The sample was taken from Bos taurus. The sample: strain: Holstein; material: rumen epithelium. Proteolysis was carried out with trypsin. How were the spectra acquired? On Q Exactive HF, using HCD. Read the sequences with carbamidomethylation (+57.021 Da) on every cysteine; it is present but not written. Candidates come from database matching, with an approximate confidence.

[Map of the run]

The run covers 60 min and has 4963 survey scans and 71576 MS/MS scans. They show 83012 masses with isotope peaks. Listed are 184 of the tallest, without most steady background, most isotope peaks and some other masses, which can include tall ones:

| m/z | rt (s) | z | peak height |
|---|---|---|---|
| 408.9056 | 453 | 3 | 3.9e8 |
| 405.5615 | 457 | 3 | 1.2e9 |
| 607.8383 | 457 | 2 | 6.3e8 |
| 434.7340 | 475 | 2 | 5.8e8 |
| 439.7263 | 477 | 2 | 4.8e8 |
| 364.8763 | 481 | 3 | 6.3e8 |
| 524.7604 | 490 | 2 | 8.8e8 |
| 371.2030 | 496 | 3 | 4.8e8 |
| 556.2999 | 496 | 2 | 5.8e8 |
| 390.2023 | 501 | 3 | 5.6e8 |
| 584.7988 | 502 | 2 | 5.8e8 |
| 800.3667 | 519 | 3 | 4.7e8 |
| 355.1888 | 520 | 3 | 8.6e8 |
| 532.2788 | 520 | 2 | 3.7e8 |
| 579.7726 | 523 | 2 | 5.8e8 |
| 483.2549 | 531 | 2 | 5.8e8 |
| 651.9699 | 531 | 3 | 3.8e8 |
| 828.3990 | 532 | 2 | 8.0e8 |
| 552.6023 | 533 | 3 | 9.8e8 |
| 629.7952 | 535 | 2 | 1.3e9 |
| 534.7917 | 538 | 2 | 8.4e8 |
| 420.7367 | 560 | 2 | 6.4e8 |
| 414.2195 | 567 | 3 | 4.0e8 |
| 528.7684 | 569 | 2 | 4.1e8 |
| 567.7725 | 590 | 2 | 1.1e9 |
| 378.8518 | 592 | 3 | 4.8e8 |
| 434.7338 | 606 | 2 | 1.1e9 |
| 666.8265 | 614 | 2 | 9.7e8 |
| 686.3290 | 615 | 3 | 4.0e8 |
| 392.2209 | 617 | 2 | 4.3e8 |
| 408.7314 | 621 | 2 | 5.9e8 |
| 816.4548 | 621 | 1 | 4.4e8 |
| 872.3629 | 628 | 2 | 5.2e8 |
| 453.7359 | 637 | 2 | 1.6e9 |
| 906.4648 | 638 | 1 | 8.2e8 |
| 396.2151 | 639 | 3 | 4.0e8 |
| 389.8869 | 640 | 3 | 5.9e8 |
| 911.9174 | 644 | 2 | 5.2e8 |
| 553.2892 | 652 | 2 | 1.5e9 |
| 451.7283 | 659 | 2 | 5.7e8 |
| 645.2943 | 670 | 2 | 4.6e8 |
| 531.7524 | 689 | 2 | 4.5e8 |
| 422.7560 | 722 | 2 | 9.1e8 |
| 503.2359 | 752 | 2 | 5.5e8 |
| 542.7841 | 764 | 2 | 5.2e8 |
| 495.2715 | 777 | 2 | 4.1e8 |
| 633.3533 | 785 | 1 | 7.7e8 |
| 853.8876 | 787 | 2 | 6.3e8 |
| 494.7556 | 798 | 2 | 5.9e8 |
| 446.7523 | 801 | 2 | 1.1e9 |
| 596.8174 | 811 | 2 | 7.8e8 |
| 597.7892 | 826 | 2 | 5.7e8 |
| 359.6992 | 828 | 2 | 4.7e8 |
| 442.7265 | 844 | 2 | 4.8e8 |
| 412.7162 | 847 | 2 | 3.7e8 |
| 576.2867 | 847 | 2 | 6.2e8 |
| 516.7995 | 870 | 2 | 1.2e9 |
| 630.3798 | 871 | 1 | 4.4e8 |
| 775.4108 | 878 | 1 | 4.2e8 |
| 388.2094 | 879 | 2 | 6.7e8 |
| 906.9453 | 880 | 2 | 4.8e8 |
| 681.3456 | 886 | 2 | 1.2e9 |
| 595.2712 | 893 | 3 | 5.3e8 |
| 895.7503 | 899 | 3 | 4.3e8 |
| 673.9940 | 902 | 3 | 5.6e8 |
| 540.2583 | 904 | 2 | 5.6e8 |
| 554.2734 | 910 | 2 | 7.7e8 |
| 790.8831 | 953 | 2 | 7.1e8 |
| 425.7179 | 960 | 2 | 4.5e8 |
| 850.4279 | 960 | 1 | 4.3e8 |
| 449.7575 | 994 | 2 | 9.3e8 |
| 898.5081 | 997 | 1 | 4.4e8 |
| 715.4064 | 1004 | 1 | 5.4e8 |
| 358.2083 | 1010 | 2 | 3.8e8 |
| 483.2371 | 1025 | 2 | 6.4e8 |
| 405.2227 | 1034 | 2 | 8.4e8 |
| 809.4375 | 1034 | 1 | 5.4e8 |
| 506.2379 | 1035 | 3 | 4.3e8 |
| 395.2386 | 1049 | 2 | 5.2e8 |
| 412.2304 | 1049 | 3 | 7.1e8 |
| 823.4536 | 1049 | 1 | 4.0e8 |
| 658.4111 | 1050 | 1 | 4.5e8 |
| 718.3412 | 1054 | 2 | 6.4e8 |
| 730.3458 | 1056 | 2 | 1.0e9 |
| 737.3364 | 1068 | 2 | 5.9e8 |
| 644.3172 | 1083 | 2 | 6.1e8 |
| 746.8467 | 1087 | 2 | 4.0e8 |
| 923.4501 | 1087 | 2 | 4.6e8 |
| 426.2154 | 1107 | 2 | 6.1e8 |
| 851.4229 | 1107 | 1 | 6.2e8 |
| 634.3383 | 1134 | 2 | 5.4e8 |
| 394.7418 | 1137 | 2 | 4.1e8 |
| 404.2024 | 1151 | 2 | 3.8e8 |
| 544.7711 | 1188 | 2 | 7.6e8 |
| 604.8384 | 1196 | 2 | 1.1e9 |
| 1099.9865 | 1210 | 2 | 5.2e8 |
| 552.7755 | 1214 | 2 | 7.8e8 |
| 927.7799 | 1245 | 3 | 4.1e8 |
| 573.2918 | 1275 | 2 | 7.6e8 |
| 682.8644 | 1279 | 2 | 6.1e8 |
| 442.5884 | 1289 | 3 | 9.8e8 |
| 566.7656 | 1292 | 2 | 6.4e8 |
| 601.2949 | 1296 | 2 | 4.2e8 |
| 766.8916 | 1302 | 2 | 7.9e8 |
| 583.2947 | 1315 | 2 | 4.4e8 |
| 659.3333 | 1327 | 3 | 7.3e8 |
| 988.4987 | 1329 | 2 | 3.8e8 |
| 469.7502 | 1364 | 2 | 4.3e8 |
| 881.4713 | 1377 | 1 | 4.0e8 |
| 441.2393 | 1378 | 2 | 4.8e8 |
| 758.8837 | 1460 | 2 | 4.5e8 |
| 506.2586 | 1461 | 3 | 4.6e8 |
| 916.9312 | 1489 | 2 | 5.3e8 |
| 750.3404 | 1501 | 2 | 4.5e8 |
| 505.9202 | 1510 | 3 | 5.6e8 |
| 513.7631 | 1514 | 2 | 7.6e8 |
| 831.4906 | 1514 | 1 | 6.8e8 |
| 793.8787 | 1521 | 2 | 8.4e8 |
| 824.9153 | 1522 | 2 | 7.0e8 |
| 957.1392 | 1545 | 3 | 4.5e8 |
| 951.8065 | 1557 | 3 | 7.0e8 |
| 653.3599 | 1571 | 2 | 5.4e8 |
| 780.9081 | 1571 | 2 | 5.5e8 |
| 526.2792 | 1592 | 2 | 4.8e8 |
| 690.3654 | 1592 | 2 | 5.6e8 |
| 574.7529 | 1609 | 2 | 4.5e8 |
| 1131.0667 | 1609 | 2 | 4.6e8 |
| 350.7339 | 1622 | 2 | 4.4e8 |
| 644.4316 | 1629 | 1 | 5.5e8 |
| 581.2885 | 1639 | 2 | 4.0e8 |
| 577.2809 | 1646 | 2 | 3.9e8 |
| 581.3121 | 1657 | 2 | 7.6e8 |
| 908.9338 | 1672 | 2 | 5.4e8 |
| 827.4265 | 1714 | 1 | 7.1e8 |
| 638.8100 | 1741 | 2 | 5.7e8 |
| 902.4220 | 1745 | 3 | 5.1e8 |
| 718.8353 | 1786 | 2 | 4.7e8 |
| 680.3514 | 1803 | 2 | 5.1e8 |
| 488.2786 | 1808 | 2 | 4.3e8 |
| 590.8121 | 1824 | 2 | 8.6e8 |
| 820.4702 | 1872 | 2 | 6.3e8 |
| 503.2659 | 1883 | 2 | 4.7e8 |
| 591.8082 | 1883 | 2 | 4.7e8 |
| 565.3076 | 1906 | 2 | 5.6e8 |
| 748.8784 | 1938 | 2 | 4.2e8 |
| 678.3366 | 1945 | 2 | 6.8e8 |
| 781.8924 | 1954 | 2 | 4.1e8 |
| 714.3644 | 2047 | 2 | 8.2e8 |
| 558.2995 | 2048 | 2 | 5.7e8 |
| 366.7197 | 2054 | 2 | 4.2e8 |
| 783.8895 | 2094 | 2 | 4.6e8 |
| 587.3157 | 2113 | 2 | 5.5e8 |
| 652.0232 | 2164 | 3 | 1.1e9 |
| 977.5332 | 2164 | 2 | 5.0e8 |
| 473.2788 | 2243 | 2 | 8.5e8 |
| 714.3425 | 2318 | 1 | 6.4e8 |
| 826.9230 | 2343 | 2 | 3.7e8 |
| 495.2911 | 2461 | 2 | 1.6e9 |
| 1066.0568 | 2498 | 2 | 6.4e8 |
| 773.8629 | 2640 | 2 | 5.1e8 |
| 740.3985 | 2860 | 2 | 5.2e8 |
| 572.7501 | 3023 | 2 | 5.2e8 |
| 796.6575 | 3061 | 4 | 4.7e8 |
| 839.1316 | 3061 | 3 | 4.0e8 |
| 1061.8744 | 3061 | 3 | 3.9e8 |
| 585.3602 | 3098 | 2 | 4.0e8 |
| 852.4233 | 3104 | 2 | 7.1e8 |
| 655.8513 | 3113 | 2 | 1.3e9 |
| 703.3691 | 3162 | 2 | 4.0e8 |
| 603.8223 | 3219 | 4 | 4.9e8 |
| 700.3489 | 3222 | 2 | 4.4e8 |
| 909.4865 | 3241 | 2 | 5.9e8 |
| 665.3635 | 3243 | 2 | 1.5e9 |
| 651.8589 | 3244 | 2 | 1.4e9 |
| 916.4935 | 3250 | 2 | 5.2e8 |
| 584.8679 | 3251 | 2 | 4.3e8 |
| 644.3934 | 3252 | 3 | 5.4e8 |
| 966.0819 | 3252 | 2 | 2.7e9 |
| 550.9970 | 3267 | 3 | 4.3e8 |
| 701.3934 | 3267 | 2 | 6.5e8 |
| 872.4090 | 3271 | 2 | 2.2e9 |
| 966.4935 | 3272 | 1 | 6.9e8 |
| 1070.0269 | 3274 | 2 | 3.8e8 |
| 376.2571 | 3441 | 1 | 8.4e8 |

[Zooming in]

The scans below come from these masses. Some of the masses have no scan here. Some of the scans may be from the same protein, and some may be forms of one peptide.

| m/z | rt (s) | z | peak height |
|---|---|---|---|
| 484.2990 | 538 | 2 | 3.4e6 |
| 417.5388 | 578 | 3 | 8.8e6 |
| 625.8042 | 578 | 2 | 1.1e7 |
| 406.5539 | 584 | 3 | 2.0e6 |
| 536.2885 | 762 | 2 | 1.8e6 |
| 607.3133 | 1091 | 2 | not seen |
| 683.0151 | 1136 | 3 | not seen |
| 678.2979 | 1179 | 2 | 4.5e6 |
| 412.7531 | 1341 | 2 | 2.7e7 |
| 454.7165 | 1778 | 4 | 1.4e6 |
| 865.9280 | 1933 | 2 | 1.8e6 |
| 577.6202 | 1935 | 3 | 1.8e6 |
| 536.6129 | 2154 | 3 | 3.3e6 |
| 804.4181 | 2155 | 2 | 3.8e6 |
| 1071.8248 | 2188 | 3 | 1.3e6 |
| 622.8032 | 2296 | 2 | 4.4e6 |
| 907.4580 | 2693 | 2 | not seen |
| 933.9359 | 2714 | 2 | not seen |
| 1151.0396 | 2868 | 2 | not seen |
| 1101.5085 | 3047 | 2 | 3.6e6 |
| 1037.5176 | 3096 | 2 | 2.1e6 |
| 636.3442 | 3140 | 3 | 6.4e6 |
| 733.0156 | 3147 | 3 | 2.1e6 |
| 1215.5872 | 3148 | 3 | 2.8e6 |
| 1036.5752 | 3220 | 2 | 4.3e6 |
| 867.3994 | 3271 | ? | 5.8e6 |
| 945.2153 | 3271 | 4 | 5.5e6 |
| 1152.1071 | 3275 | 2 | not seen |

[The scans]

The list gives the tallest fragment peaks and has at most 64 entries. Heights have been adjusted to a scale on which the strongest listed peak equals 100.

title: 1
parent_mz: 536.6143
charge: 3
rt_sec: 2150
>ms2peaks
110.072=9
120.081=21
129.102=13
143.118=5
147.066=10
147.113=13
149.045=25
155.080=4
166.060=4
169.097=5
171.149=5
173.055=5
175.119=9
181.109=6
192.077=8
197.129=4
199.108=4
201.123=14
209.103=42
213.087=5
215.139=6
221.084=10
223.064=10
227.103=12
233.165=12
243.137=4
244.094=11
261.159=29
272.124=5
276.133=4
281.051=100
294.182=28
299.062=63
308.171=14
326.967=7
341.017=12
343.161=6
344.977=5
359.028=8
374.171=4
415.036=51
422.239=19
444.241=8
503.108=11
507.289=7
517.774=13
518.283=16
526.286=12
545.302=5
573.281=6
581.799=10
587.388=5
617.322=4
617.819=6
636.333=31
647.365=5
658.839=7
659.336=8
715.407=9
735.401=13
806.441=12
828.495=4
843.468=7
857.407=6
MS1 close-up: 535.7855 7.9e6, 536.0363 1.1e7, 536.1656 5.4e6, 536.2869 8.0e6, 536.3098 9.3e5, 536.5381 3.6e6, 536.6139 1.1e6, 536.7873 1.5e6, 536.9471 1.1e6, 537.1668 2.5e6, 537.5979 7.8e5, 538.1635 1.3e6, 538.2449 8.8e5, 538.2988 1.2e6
Best match: KPFQSPDGIMFVNK
Confidence: fairly high
Lower-ranked matches: none found
From: SPINK5 protein (SPINK5, A6QQG1)
Peak identities: 120.08 (immonium F); 129.10 (y1-18); 147.11 (y1); 261.16 (y2); 507.29 (y4); 857.41 (b8)
Likely interfering peptide: AHVGKPAPEFQATAVVDGAFK, charge 4, m/z 535.79; its peaks: 209.10 (b2); 294.18 (y2); 308.17 (b3); 422.24 (y4); 636.33 (y6); 735.40 (y7); 806.44 (y8)

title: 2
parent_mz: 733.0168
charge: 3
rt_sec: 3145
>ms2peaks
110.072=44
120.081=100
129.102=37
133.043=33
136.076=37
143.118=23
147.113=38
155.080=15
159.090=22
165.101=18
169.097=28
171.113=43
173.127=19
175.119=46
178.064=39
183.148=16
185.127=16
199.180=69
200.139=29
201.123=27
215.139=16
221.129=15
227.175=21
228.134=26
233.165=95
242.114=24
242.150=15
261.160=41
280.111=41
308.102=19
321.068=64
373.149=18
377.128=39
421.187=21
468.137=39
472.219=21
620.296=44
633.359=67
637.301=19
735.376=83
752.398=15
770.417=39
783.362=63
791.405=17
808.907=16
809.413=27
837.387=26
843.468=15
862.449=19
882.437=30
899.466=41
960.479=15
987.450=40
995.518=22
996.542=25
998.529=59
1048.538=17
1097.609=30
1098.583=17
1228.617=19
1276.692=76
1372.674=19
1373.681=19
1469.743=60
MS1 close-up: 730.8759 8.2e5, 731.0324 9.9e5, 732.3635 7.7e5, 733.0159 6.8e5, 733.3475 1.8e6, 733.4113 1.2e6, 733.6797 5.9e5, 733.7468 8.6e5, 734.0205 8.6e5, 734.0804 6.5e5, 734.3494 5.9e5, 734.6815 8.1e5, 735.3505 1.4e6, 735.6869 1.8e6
Best match: LFCCFPGSMVVEHPEFLK
Confidence: high
Lower-ranked matches: none found
From: Gelsolin (GSN, A0A3Q1MIW2)
Peak identities: 110.07 (immonium H); 120.08 (immonium F); 129.10 (y1-18); 133.04 (immonium C(cam)); 147.11 (y1); 233.17 (a2); 242.11 (int(PGS)); 261.16 (b2); 421.19 (b3); 468.14 (int(FCC)); 472.22 (int(PGSMV)); 633.36 (y5); 735.38 (y13^2+); 752.40 (y6-18); 770.42 (y6); 808.91 (y14^2+); 809.41 (y14^2+ isotope); 882.44 (y7-17); 899.47 (y7); 998.53 (y8); 1097.61 (y9); 1228.62 (y10); 1372.67 (y12); 1373.68 (y12 isotope); 1469.74 (y13)
Likely interfering peptide: AVVQDPALKPLALVYGEATSR, charge 3, m/z 733.42; its peaks: 171.11 (b2); 175.12 (y1); 620.30 (y6); 783.36 (y7); 995.52 (y9); 1276.69 (y12)

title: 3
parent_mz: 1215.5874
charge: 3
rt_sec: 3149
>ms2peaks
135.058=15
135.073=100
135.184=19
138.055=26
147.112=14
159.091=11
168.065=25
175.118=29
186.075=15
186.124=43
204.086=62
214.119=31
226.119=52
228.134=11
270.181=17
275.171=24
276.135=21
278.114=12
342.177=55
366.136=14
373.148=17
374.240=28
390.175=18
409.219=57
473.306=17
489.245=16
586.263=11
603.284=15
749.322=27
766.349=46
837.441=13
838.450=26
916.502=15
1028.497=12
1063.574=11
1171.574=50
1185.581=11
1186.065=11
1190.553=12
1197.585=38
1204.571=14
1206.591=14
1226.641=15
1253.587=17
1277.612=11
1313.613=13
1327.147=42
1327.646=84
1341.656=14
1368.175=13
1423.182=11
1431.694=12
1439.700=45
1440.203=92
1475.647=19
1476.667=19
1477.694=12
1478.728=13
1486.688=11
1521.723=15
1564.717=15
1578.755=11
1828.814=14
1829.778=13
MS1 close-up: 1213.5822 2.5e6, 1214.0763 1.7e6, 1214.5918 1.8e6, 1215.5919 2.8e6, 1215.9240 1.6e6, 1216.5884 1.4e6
Best match: NVQFNYPQPSVTDVTQNSFHN[Deamidated]YFGGSEIVVAGK
Confidence: high
Lower-ranked matches: none found
From: Inter-alpha-trypsin inhibitor heavy chain 2 (ITIH2, A0AAA9RW75)
Peak identities: 147.11 (y1); 186.12 (a2); 214.12 (b2); 228.13 (int(VAG)); 270.18 (int(VVA)); 275.17 (y3); 342.18 (b3); 374.24 (y4); 390.18 (int(QFN)); 473.31 (y5); 489.25 (b4); 586.26 (b5-17); 603.28 (b5); 749.32 (b6-17); 766.35 (b6); 916.50 (y10); 1028.50 (y19^2+); 1063.57 (y11); 1186.07 (y22^2+); 1226.64 (y12); 1327.65 (y25^2+); 1341.66 (y13); 1431.69 (y27-17^2+); 1440.20 (y27^2+); 1478.73 (y14); 1521.72 (y28^2+); 1578.76 (y29^2+)

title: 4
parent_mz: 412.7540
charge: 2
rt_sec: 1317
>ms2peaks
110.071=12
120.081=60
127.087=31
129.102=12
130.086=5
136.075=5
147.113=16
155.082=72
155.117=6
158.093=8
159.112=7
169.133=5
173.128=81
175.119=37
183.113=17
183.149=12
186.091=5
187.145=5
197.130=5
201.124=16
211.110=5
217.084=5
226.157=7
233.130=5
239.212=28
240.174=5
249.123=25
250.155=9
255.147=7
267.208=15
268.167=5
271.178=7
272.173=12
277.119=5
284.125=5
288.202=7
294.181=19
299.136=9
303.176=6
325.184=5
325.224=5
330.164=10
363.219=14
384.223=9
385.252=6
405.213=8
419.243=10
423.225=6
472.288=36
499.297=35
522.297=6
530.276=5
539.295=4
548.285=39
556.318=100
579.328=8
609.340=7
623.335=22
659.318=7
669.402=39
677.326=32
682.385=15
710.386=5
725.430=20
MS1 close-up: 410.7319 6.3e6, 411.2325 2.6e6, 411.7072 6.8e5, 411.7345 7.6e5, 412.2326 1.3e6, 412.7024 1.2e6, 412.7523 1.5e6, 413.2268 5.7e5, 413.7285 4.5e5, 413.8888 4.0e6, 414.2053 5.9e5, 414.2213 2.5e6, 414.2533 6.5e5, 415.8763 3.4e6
Best match: GPALTPIR
Confidence: very low
Lower-ranked matches: ARPRAPR isolated at M+1 - very low
From: Lipolysis stimulated lipoprotein receptor (LSR, A0A3Q1MSQ4), if the peptide is right
Peak identities, taking the likeliest candidate: 127.09 (a2); 155.08 (b2); 158.09 (y1-17); 175.12 (y1); 271.18 (y2-17); 288.20 (y2); 385.25 (y3)

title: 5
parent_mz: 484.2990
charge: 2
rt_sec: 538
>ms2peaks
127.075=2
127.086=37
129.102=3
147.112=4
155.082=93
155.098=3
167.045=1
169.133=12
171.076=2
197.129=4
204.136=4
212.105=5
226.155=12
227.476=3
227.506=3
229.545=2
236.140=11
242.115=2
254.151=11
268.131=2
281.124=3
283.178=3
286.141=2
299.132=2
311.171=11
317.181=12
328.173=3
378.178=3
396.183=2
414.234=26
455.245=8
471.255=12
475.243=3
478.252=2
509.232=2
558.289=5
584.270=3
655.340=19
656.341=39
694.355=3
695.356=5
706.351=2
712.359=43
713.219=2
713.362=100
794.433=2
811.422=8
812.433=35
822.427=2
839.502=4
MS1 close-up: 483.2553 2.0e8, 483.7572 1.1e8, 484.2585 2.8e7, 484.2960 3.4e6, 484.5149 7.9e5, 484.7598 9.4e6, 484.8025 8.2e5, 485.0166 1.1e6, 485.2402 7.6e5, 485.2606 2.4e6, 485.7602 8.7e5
Best match: no reliable match

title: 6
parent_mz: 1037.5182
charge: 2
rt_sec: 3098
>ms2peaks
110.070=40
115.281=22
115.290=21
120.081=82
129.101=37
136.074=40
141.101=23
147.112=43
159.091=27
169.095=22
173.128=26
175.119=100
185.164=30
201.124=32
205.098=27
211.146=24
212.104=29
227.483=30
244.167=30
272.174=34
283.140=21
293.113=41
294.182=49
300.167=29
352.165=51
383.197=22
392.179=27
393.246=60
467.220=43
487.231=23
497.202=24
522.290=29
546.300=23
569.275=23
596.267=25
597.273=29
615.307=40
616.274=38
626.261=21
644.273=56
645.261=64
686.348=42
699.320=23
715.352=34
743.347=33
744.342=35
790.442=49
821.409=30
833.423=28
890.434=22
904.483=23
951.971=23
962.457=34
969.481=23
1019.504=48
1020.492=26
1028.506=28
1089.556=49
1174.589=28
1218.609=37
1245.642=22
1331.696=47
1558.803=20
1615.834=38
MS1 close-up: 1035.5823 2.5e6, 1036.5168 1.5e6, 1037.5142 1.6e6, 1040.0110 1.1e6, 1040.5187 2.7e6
Best match: VGGGGMGGGLLENANPLIYER
Confidence: fairly high
Lower-ranked matches: none found
From: Cytosolic iron-sulfur assembly component 2B (CIAO2B, E1BC22)
Peak identities: 129.10 (a2); 136.07 (immonium Y); 175.12 (y1); 283.14 (int(ANP)); 467.22 (y3); 715.35 (a10); 743.35 (b10); 790.44 (y6); 904.48 (y7); 1028.51 (precursor-18^2+); 1089.56 (y9); 1218.61 (y10); 1331.70 (y11); 1558.80 (y14); 1615.83 (y15)

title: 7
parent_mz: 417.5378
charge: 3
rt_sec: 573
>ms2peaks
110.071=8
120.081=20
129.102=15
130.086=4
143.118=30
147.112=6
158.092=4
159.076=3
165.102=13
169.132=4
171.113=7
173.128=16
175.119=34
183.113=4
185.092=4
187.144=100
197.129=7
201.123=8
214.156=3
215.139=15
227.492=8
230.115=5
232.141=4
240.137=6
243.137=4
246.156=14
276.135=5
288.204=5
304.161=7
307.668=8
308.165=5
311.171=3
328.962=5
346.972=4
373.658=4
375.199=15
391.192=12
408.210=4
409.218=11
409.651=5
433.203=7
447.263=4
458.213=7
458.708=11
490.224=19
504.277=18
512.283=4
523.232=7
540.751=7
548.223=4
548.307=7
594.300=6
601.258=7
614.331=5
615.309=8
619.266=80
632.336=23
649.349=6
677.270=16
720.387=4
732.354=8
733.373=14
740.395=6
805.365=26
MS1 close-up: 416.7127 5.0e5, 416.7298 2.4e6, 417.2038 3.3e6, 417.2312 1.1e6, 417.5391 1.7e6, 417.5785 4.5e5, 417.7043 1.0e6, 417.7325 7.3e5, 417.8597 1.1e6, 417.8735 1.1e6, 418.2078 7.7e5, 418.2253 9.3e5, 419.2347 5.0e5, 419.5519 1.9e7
Best match: AVFQKEDEER
Confidence: high
Lower-ranked matches: none found
From: SPINK5 protein (SPINK5, A6QQG1)
Peak identities: 120.08 (immonium F); 143.12 (a2); 158.09 (y1-17); 171.11 (b2); 175.12 (y1); 304.16 (y2); 375.20 (int(VFQ)); 433.20 (y3); 458.21 (y7-18^2+); 458.71 (y7-17^2+); 540.75 (y8^2+); 548.22 (y4); 677.27 (y5); 805.37 (y6)

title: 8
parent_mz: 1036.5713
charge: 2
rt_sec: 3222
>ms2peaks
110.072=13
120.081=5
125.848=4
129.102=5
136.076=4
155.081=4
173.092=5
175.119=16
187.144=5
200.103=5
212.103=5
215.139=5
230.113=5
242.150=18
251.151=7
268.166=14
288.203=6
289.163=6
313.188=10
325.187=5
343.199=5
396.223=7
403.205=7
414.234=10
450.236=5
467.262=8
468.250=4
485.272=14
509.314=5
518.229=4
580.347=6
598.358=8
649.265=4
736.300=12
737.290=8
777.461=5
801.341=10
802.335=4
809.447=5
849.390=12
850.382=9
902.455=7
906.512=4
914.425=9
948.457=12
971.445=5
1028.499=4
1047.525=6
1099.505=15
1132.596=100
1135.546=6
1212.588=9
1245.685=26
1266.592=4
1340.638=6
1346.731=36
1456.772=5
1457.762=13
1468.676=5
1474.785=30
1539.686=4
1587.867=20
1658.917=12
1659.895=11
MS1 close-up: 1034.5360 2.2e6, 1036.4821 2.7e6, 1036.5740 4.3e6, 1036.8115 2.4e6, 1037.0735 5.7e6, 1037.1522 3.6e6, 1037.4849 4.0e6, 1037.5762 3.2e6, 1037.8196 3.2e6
Best match: ATLQALQTLPEENYLVLR
Confidence: high
Lower-ranked matches: none found
From: Rho GTPase activating protein 1 (ARHGAP1, F6RWK1)
Peak identities: 136.08 (immonium Y); 155.08 (b2-18); 173.09 (b2); 175.12 (y1); 187.14 (int(TL-28)); 200.10 (int(QA)); 212.10 (int(QT-18)); 215.14 (int(TL)); 230.11 (int(QT)); 242.15 (int(LQ)); 268.17 (b3-18); 288.20 (y2); 313.19 (int(LQA)); 325.19 (int(TLQ-18)); 343.20 (int(TLQ)); 396.22 (b4-18); 414.23 (b4); 467.26 (b5-18); 485.27 (b5); 580.35 (b6-18); 598.36 (b6); 777.46 (y6); 809.45 (b8-18); 906.51 (y7); 1132.60 (y9); 1245.69 (y10); 1346.73 (y11); 1456.77 (y12-18); 1457.76 (y12-17); 1474.79 (y12); 1587.87 (y13); 1658.92 (y14)
Likely interfering peptide: HLYEEELGQLQTQASDMSVVLSMDNNR, charge 3, m/z 1036.49; its peaks: 251.15 (b2); 289.16 (y2); 403.21 (y3); 518.23 (y4); 736.30 (y6); 801.34 (b6); 849.39 (y7); 914.43 (b7); 948.46 (y8); 971.45 (b8); 1047.53 (y9); 1099.51 (b9); 1212.59 (b10)

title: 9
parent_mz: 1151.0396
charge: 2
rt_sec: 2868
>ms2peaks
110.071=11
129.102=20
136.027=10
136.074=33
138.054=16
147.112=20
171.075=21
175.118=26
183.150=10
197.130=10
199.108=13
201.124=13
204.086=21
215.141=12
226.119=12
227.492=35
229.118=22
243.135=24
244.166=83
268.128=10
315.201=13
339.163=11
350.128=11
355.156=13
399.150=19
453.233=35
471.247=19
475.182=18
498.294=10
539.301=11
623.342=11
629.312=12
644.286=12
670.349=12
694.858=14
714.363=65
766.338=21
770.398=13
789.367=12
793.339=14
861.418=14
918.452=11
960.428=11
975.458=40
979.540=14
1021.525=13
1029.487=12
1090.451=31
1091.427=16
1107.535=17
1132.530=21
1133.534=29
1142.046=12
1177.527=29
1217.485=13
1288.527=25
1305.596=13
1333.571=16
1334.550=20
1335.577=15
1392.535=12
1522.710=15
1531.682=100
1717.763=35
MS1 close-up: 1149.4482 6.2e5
Best match: ELLDLGEPEQSN[Deamidated]GGFPCAAAPK
Confidence: high
Lower-ranked matches: none found
From: Endophilin-A2 (SH3GL1, Q2KJA1)
Peak identities: 129.10 (y1-18); 147.11 (y1); 201.12 (int(LD-28)); 215.14 (a2); 229.12 (int(LD)); 243.14 (b2); 244.17 (y2); 315.20 (y3); 453.23 (b4-18); 471.25 (b4); 623.34 (b6-18); 644.29 (y13-18^2+); 714.36 (y7); 766.34 (y15^2+); 770.40 (b7); 861.42 (y8); 918.45 (y9); 975.46 (y10); 1107.54 (b10-17); 1142.05 (precursor-18^2+); 1177.53 (y12); 1305.60 (y13); 1531.68 (y15); 1717.76 (y17)

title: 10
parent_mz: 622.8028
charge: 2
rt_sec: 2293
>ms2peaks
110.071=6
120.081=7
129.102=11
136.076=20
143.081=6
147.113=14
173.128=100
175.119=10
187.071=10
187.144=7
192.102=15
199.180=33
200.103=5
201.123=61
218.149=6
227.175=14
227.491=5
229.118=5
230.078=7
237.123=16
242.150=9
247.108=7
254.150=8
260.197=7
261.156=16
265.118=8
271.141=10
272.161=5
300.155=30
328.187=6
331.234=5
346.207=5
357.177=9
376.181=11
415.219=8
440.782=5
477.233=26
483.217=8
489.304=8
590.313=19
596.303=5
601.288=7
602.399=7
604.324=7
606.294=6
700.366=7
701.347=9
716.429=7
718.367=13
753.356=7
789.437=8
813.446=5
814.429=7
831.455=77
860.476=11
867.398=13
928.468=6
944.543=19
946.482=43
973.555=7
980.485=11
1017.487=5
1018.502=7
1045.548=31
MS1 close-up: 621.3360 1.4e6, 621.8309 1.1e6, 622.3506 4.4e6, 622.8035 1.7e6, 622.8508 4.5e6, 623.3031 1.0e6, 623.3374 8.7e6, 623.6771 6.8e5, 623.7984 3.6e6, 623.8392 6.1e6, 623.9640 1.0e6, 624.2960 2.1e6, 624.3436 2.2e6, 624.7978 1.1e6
Best match: YTLNFEMAQK
Confidence: fairly high
Lower-ranked matches: none found
From: Versican core protein (VCAN, P81282)
Peak identities: 120.08 (immonium F); 129.10 (y1-18); 136.08 (immonium Y); 147.11 (y1); 237.12 (a2); 247.11 (b2-18); 265.12 (b2); 346.21 (y3); 606.29 (y5); 753.36 (y6); 867.40 (y7); 980.49 (y8)

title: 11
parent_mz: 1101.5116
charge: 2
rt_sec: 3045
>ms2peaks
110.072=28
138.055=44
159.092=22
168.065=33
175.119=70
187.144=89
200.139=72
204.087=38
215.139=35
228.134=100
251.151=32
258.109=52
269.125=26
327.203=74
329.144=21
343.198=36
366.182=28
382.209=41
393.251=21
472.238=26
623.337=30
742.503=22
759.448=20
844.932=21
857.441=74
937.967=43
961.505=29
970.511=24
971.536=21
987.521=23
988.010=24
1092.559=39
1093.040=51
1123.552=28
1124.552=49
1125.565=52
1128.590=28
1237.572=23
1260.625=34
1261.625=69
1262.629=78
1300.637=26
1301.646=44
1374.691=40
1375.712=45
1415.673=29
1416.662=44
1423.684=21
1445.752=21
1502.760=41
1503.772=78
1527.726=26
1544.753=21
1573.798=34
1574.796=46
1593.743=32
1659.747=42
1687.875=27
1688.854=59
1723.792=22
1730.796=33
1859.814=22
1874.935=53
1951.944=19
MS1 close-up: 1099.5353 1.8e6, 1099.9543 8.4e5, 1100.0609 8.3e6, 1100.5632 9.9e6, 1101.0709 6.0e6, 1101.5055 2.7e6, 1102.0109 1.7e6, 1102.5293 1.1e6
Best match: TIQEADQ[Deamidated]DGDSAISFTEFVK
Confidence: fairly high
Lower-ranked matches: none found
From: Calcineurin B homologous protein 1 (CHP1, Q3SYS6)
Peak identities: 187.14 (a2); 215.14 (b2); 329.14 (int(QEA)); 343.20 (b3); 393.25 (y3); 472.24 (b4); 623.34 (y5); 857.44 (y7); 970.51 (y8); 1128.59 (y10); 1300.64 (y12); 1415.67 (y13); 1659.75 (y15); 1730.80 (y16); 1859.81 (y17)

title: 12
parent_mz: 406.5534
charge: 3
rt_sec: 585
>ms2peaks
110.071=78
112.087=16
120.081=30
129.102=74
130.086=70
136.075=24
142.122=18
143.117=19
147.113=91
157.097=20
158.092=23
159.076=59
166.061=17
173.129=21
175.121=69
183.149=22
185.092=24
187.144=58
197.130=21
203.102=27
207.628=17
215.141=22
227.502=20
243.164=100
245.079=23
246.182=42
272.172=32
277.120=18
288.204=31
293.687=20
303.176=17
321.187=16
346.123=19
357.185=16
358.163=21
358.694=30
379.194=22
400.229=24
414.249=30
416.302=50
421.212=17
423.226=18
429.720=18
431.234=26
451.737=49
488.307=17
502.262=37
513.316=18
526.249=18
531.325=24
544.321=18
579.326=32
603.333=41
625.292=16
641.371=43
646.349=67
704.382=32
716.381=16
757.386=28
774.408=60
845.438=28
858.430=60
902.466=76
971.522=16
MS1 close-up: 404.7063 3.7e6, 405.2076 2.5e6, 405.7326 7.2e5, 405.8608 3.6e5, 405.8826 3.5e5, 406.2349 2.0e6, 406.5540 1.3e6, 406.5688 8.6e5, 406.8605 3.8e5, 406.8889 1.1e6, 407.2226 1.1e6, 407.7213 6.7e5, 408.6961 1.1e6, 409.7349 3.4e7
Best match: ITTGAQDDLRK
Confidence: high
Lower-ranked matches: none found
From: Mitochondrial inner membrane m-AAA protease component AFG3L2 (AFG3L2, Q2KJI7)
Peak identities: 112.09 (immonium R-17); 129.10 (y1-18); 130.09 (y1-17); 147.11 (y1); 187.14 (a2); 197.13 (b2-18); 215.14 (b2); 379.19 (y6-17^2+); 416.30 (y3); 423.23 (y7^2+); 451.74 (y8^2+); 502.26 (y9^2+); 513.32 (y4-18); 531.33 (y4); 646.35 (y5); 757.39 (y6-17); 774.41 (y6); 845.44 (y7); 902.47 (y8)
Likely interfering peptide: RKEVTDEIVK, charge 3, m/z 406.23; its peaks: 246.18 (y2); 488.31 (y4); 603.33 (y5); 704.38 (y6); 858.43 (b7)

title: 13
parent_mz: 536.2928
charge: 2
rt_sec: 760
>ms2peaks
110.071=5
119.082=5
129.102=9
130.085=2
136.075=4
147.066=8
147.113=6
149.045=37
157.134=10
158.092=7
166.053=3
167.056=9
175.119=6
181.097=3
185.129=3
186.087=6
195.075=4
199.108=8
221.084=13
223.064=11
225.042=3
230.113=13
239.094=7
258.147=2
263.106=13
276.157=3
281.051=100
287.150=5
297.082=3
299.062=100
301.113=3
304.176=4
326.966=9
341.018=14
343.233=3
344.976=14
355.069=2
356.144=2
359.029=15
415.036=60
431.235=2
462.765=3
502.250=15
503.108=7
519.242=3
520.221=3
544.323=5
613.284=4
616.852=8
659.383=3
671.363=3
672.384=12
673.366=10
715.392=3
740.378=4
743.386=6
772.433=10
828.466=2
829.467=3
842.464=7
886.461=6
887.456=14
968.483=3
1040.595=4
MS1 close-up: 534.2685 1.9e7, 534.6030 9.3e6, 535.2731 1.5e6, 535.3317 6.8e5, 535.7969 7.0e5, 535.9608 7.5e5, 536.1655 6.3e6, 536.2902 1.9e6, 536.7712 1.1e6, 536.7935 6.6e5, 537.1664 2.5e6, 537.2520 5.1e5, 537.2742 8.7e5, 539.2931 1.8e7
Best match: TQVLQPEEK
Confidence: medium
Lower-ranked matches: none found
From: Mitochondrial inner membrane m-AAA protease component AFG3L2 (AFG3L2, Q2KJI7), if the peptide is right
Peak identities: 129.10 (y1-18); 130.09 (y1-17); 147.11 (y1); 230.11 (b2); 258.15 (y2-18); 276.16 (y2); 502.25 (y4); 613.28 (y5-17); 743.39 (y6); 842.46 (y7)
Likely interfering peptide: NADVELQQR, charge 2, m/z 536.77; its peaks: 175.12 (y1); 186.09 (b2); 301.11 (b3); 431.24 (y3); 544.32 (y4); 673.37 (y5); 772.43 (y6); 887.46 (y7)

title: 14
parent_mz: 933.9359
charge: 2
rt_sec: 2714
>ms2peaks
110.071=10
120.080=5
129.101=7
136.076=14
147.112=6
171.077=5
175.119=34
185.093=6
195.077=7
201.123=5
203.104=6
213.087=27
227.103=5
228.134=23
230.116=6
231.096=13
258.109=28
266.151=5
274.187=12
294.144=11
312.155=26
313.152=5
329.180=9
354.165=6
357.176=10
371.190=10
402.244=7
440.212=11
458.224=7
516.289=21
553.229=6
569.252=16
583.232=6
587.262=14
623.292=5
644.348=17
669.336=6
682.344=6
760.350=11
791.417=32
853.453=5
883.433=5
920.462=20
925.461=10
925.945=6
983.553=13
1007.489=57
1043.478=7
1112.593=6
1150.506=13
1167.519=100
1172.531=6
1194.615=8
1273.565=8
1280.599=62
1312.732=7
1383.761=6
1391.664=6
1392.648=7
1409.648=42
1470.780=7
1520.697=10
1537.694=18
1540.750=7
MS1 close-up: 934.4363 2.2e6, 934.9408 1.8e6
Best match: ETVQELCSEFQNQVR
Confidence: high
Lower-ranked matches: none found
From: SPINK5 protein (SPINK5, A6QQG1)
Peak identities: 120.08 (immonium F); 175.12 (y1); 201.12 (int(TV)); 203.10 (a2); 213.09 (b2-18); 228.13 (int(VQ)); 231.10 (b2); 258.11 (int(QE)); 274.19 (y2); 312.16 (b3-18); 329.18 (int(TVQ)); 357.18 (int(VQE)); 371.19 (int(QEL)); 402.24 (y3); 440.21 (b4-18); 458.22 (b4); 516.29 (y4); 569.25 (b5-18); 587.26 (b5); 644.35 (y5); 682.34 (b6-18); 760.35 (y12-18^2+); 791.42 (y6); 920.46 (y7); 1007.49 (y8); 1150.51 (y9-17); 1167.52 (y9); 1280.60 (y10); 1409.65 (y11); 1520.70 (y12-17); 1537.69 (y12)

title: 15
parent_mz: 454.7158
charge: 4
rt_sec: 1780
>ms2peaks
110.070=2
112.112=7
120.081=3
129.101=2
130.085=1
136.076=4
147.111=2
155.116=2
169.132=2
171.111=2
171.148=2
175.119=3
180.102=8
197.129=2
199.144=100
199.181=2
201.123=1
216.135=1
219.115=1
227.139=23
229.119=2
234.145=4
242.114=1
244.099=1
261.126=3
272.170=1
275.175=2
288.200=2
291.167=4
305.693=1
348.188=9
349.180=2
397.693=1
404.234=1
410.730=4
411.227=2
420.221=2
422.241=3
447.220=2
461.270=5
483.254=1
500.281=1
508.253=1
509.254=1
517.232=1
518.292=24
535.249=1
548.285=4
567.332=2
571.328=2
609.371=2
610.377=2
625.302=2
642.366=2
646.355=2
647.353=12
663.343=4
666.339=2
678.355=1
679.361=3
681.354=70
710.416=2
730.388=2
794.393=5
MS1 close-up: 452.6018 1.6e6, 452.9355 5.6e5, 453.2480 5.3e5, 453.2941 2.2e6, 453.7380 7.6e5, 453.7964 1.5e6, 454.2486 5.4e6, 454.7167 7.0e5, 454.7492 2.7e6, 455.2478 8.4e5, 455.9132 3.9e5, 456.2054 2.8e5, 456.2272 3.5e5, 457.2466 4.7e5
Best match: TEDHFSVVDFNHNVR
Confidence: low
Lower-ranked matches: none found
From: Inter-alpha-trypsin inhibitor heavy chain 2 (ITIH2, A0AAA9RW75), if the peptide is right
Peak identities: 110.07 (immonium H); 120.08 (immonium F); 175.12 (y1); 508.25 (y4-17)

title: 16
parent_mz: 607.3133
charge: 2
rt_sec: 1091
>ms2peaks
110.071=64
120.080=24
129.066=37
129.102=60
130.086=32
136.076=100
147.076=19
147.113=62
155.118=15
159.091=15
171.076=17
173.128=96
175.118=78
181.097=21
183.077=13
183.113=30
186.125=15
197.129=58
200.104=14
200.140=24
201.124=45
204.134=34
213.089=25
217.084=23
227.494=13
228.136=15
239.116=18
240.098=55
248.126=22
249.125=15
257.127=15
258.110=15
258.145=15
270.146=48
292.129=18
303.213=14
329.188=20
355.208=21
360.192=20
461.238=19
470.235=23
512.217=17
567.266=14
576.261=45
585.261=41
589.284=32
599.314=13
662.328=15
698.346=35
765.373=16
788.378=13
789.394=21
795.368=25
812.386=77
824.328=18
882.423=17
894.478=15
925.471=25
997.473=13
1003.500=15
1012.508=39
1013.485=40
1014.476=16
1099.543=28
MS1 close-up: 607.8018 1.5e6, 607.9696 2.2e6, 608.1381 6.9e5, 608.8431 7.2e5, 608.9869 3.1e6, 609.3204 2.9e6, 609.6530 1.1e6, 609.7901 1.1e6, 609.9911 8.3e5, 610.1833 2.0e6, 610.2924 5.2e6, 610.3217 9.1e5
Best match: not identified

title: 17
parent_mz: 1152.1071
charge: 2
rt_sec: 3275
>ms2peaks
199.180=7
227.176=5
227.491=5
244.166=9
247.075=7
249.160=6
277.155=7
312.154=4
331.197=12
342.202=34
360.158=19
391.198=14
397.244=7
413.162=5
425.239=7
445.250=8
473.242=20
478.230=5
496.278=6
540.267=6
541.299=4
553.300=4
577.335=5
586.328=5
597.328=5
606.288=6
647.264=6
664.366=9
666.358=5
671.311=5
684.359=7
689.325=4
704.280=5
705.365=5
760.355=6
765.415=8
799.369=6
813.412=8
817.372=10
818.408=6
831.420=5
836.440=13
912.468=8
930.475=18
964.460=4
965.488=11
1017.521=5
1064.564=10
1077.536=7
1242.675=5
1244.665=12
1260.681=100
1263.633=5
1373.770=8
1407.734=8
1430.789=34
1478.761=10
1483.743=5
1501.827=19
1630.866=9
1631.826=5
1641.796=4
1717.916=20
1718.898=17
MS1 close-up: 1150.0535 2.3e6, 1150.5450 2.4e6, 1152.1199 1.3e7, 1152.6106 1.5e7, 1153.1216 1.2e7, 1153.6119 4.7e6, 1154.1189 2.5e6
Best match: LIDMLSEAGLPVVEATSFVSPK
Confidence: high
Lower-ranked matches: none found
From: Hydroxymethylglutaryl-CoA lyase, mitochondrial (HMGCL, Q29448)
Peak identities: 199.18 (a2); 227.18 (b2); 244.17 (y2); 247.08 (int(DM)); 331.20 (y3); 342.20 (b3); 360.16 (int(IDM)); 425.24 (int(PVVE)); 445.25 (a4); 473.24 (b4); 496.28 (int(PVVEA)); 577.34 (y5); 586.33 (b5); 597.33 (int(PVVEAT)); 664.37 (y6); 765.42 (y7); 965.49 (y9); 1064.56 (y10); 1242.68 (y12-18); 1260.68 (y12); 1373.77 (y13); 1430.79 (y14); 1501.83 (y15); 1630.87 (y16); 1717.92 (y17)

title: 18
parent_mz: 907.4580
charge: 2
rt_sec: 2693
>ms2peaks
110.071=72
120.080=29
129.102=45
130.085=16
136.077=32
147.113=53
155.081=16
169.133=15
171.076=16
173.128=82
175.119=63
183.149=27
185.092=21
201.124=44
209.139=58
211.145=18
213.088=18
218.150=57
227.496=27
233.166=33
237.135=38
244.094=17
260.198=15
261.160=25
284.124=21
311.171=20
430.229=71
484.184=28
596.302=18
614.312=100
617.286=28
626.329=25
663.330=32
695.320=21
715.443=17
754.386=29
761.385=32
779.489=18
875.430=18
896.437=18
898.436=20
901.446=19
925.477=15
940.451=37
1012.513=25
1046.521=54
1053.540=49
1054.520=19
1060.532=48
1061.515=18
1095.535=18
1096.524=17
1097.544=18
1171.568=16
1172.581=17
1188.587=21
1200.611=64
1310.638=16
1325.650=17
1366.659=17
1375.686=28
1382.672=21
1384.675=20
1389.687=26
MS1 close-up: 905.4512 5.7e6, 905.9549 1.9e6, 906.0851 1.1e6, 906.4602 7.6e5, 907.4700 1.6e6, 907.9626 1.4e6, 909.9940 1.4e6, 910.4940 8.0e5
Best match: FLLDHQGELFPSPDAK
Confidence: high
Lower-ranked matches: none found
From: Rho GTPase activating protein 1 (ARHGAP1, F6RWK1)
Peak identities: 110.07 (immonium H); 120.08 (immonium F); 129.10 (y1-18); 130.09 (y1-17); 147.11 (y1); 185.09 (int(PS)); 201.12 (y2-17); 213.09 (int(PD)); 218.15 (y2); 233.17 (a2); 261.16 (b2); 284.12 (int(PDA)); 430.23 (y4); 596.30 (y6-18); 614.31 (y6); 626.33 (b5); 663.33 (y12^2+); 754.39 (b6); 761.39 (y7); 940.45 (b8); 1053.54 (b9); 1060.53 (y10); 1171.57 (y11-17); 1172.58 (y11-17 isotope); 1188.59 (y11); 1200.61 (b10); 1325.65 (y12); 1384.68 (b12)

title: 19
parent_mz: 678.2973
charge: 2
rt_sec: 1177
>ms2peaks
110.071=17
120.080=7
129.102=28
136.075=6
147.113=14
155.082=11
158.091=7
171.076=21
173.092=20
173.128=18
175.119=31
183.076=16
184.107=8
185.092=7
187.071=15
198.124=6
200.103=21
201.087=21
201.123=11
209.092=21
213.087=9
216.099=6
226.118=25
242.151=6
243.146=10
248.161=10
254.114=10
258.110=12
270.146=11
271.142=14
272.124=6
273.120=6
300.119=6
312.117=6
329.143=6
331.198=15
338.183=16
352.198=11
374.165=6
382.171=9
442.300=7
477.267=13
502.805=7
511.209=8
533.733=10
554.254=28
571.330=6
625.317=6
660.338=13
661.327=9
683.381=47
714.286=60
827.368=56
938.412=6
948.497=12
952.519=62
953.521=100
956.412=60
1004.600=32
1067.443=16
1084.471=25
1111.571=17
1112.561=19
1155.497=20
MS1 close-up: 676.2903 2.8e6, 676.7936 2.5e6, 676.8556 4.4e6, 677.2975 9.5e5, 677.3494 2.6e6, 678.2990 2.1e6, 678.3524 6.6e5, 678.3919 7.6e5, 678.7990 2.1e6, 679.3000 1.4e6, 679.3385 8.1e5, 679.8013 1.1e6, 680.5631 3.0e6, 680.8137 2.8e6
Best match: EAAQELCSEYR
Confidence: high
Lower-ranked matches: none found
From: SPINK5 protein (SPINK5, A6QQG1)
Peak identities: 136.08 (immonium Y); 158.09 (y1-17); 173.09 (a2); 175.12 (y1); 183.08 (b2-18); 201.09 (b2); 254.11 (b3-18); 271.14 (int(AAQ)); 272.12 (b3); 329.14 (int(AQE)); 338.18 (y2); 382.17 (b4-18); 511.21 (b5-18); 533.73 (y8-18^2+); 554.25 (y4); 714.29 (y5); 827.37 (y6); 956.41 (y7); 1067.44 (y8-17); 1084.47 (y8); 1155.50 (y9)

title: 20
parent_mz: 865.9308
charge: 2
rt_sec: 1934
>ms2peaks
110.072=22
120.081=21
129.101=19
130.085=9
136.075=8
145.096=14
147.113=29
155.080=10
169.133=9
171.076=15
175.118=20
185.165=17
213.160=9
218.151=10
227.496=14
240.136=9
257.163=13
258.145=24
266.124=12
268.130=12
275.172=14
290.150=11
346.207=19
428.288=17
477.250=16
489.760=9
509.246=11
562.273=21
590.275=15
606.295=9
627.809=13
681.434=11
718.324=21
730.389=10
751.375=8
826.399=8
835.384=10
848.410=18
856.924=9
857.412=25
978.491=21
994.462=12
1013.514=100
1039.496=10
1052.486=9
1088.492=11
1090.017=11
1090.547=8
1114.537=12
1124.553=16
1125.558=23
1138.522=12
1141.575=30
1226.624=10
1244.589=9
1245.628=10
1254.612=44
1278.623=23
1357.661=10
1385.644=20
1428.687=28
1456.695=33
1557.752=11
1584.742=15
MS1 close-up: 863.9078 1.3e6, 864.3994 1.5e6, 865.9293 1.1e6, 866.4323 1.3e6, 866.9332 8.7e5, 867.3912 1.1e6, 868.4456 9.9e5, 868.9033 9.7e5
Against scan 10, the neutral mass is about 486.26 Da heavier. Shared peaks include that scan's y1, y3 and y5. Shifted by that mass: that scan's b2 to 751.38 (b7 here).
Best match: AATSRYTLNFEMAQK
Confidence: high
Lower-ranked matches: none found
From: Versican core protein (VCAN, P81282)
Peak identities: 120.08 (immonium F); 129.10 (y1-18); 130.09 (y1-17); 136.08 (immonium Y); 147.11 (y1); 257.16 (y2-18); 258.15 (y2-17); 275.17 (y2); 346.21 (y3); 477.25 (y4); 489.76 (b9^2+); 606.30 (y5); 627.81 (b11^2+); 751.38 (b7); 856.92 (precursor-18^2+); 857.41 (precursor-17^2+); 978.49 (b9); 1125.56 (b10); 1226.62 (a11); 1244.59 (y10); 1254.61 (b11); 1357.66 (a12); 1385.64 (b12); 1428.69 (a13); 1456.70 (b13); 1584.74 (b14)

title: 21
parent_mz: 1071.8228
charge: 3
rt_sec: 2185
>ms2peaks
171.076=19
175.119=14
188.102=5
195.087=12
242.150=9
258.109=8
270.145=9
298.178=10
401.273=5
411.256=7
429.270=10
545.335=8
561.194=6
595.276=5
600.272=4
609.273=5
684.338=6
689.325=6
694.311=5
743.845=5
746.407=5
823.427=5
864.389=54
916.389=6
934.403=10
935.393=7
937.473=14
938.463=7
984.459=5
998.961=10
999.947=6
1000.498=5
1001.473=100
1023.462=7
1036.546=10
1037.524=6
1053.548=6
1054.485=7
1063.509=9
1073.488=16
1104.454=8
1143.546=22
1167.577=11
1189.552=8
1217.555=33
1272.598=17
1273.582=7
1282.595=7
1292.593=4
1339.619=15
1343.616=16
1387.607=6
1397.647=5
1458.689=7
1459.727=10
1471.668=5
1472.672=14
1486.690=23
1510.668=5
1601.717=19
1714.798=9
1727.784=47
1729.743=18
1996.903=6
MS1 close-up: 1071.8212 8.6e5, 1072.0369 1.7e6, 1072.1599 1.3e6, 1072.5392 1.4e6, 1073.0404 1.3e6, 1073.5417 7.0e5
Best match: GHP[Oxidation]GSP[Oxidation]GPAGSP[Oxidation]GLP[Oxidation]GVP[Oxidation]GSMGDMVNYDEIKR
Confidence: very low
Lower-ranked matches: none found
From: Collagen alpha-1(XVI) chain (COL16A1, A0AAA9TRJ7), if the peptide is right
Peak identities: 171.08 (int(P[Oxidation]G)); 175.12 (y1); 195.09 (b2); 258.11 (int(P[Oxidation]GS)); 270.15 (int(P[Oxidation]GV)); 545.34 (y4); 561.19 (int(P[Oxidation]GSMGD)); 600.27 (b14-18^2+); 609.27 (b14^2+); 694.31 (b16^2+); 743.85 (b17^2+); 823.43 (y6); 864.39 (y15^2+); 916.39 (b11-18); 934.40 (b11); 937.47 (y7); 998.96 (y18^2+); 1036.55 (y8); 1104.45 (b13); 1167.58 (y9); 1189.55 (a14); 1217.56 (b14); 1282.60 (y10); 1339.62 (y11); 1387.61 (b16); 1458.69 (a17); 1486.69 (b17); 1727.78 (y15); 1996.90 (y18)

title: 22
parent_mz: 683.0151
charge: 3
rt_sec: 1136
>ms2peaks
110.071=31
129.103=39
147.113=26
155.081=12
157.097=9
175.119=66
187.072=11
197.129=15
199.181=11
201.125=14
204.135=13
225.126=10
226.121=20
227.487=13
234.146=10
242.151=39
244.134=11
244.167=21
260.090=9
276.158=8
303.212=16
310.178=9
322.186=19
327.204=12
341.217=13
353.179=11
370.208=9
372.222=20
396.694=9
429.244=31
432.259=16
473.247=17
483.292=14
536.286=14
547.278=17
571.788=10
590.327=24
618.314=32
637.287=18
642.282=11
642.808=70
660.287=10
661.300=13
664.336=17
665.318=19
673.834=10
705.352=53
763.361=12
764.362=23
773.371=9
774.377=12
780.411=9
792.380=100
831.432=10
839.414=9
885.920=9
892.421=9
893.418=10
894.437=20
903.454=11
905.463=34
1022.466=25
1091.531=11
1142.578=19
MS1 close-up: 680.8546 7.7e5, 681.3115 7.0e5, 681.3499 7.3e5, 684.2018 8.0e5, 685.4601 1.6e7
Best match: LQQLKDETGELSSADEKR
Confidence: high
Lower-ranked matches: none found
From: Regulator of nonsense transcripts 1 (UPF1, A0AAA9T089)
Peak identities: 175.12 (y1); 187.07 (int(GE)); 201.13 (int(LS)); 225.13 (b2-17); 242.15 (b2); 303.21 (y2); 353.18 (y6^2+); 370.21 (b3); 396.69 (y7^2+); 432.26 (y3); 483.29 (b4); 547.28 (y4); 571.79 (b10^2+); 618.31 (y5); 705.35 (y6); 774.38 (y7-18); 792.38 (y7); 839.41 (y15^2+); 894.44 (y16-18^2+); 903.45 (y16^2+); 905.46 (y8); 1091.53 (y10); 1142.58 (b10)

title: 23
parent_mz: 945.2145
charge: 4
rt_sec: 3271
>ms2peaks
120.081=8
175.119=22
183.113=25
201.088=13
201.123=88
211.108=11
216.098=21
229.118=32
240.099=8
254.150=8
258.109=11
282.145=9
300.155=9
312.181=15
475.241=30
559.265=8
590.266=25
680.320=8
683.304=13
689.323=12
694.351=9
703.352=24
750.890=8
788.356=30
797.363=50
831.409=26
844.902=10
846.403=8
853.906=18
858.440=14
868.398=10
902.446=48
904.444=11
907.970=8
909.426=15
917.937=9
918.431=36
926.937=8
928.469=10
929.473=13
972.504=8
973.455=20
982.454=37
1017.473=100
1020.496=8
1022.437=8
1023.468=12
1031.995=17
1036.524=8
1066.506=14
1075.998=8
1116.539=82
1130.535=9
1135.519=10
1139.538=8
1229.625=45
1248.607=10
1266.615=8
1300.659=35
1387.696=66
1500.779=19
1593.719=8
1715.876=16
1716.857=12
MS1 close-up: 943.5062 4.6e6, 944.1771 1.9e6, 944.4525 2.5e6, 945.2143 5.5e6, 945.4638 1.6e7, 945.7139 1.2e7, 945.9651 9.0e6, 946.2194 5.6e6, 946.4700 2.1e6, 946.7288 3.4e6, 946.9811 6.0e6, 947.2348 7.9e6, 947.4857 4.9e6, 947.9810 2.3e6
Best match: EVAETSMHHLLETDIEQVSQLSALVDAQLDYHR
Confidence: high
Lower-ranked matches: none found
From: Endophilin-A2 (SH3GL1, Q2KJA1)
Peak identities: 175.12 (y1); 201.09 (int(AE)); 201.12 (a2); 211.11 (b2-18); 216.10 (int(SQ)); 229.12 (b2); 240.10 (int(EQ-18)); 258.11 (int(EQ)); 282.15 (b3-18); 300.16 (b3); 312.18 (y2); 475.24 (y3); 590.27 (y4); 680.32 (b12-18^2+); 689.32 (b12^2+); 694.35 (y12^2+); 703.35 (y5); 750.89 (y13^2+); 788.36 (b14-18^2+); 797.36 (b14^2+); 831.41 (y6); 844.90 (b15-18^2+); 853.91 (b15^2+); 858.44 (y15^2+); 902.45 (y7); 907.97 (y16^2+); 909.43 (b16-18^2+); 918.43 (b16^2+); 973.46 (b17-18^2+); 982.45 (b17^2+); 1017.47 (y8); 1022.44 (b9); 1023.47 (b18-17^2+); 1032.00 (b18^2+); 1036.52 (y18^2+); 1066.51 (b19-18^2+); 1116.54 (y9); 1130.54 (b20-18^2+); 1135.52 (b10); 1139.54 (b20^2+); 1229.63 (y10); 1248.61 (b11); 1300.66 (y11); 1387.70 (y12); 1500.78 (y13); 1593.72 (b14); 1715.88 (y15)

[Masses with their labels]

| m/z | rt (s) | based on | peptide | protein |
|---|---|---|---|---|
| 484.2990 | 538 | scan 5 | not assigned | - |
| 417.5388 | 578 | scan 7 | AVFQKEDEER | SPINK5 |
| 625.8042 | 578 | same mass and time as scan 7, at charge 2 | AVFQKEDEER | SPINK5 |
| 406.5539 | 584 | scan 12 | ITTGAQDDLRK | AFG3L2 |
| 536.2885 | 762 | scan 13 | TQVLQPEEK (uncertain) | AFG3L2, if the peptide is right |
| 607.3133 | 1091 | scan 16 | not assigned | - |
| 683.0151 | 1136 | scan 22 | LQQLKDETGELSSADEKR | UPF1 |
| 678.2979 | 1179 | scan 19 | EAAQELCSEYR | SPINK5 |
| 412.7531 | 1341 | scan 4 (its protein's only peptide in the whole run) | GPALTPIR (only a guess) | LSR, if the peptide is right (rests on one peptide) |
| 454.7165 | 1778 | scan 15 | TEDHFSVVDFNHNVR (only a guess) | ITIH2, if the peptide is right |
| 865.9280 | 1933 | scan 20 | AATSRYTLNFEMAQK | VCAN |
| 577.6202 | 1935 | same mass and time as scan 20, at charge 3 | AATSRYTLNFEMAQK | VCAN |
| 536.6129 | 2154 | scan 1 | KPFQSPDGIMFVNK | SPINK5 |
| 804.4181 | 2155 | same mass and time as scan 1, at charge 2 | KPFQSPDGIMFVNK | SPINK5 |
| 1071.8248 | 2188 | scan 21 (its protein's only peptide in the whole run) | GHP[Oxidation]GSP[Oxidation]GPAGSP[Oxidation]GLP[Oxidation]GVP[Oxidation]GSMGDMVNYDEIKR (only a guess) | COL16A1, if the peptide is right (rests on one peptide) |
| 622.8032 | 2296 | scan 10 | YTLNFEMAQK | VCAN |
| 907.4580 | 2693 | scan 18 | FLLDHQGELFPSPDAK | ARHGAP1 |
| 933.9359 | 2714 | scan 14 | ETVQELCSEFQNQVR | SPINK5 |
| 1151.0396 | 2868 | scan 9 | ELLDLGEPEQSN[Deamidated]GGFPCAAAPK | SH3GL1 |
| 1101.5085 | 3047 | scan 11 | TIQEADQ[Deamidated]DGDSAISFTEFVK | CHP1 |
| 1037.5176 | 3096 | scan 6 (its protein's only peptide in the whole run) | VGGGGMGGGLLENANPLIYER | CIAO2B (rests on one peptide) |
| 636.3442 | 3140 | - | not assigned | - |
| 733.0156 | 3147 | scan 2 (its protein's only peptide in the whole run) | LFCCFPGSMVVEHPEFLK | GSN (rests on one peptide) |
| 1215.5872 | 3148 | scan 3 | NVQFNYPQPSVTDVTQNSFHN[Deamidated]YFGGSEIVVAGK | ITIH2 |
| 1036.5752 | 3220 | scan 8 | ATLQALQTLPEENYLVLR | ARHGAP1 |
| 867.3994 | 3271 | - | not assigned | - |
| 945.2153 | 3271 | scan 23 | EVAETSMHHLLETDIEQVSQLSALVDAQLDYHR | SH3GL1 |
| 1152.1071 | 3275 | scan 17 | LIDMLSEAGLPVVEATSFVSPK | HMGCL |

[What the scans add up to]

- Scans 1, 7, 14 and 19: 4 peptides of SPINK5 protein (SPINK5, A6QQG1). These scans cover residues 49-62, 497-511, 568-578 and 676-685 of its 1091 residues.
- Scans 8 and 18: 2 peptides of Rho GTPase activating protein 1 (ARHGAP1, F6RWK1). These scans cover residues 352-369 and 422-437 of its 439 residues.
- Scans 9 and 23: 2 peptides of Endophilin-A2 (SH3GL1, Q2KJA1). These scans cover residues 195-227 and 261-282 of its 368 residues.
- Scans 10 and 20: 2 peptides of Versican core protein (VCAN, P81282). These scans cover residues 157-171 of its 3381 residues.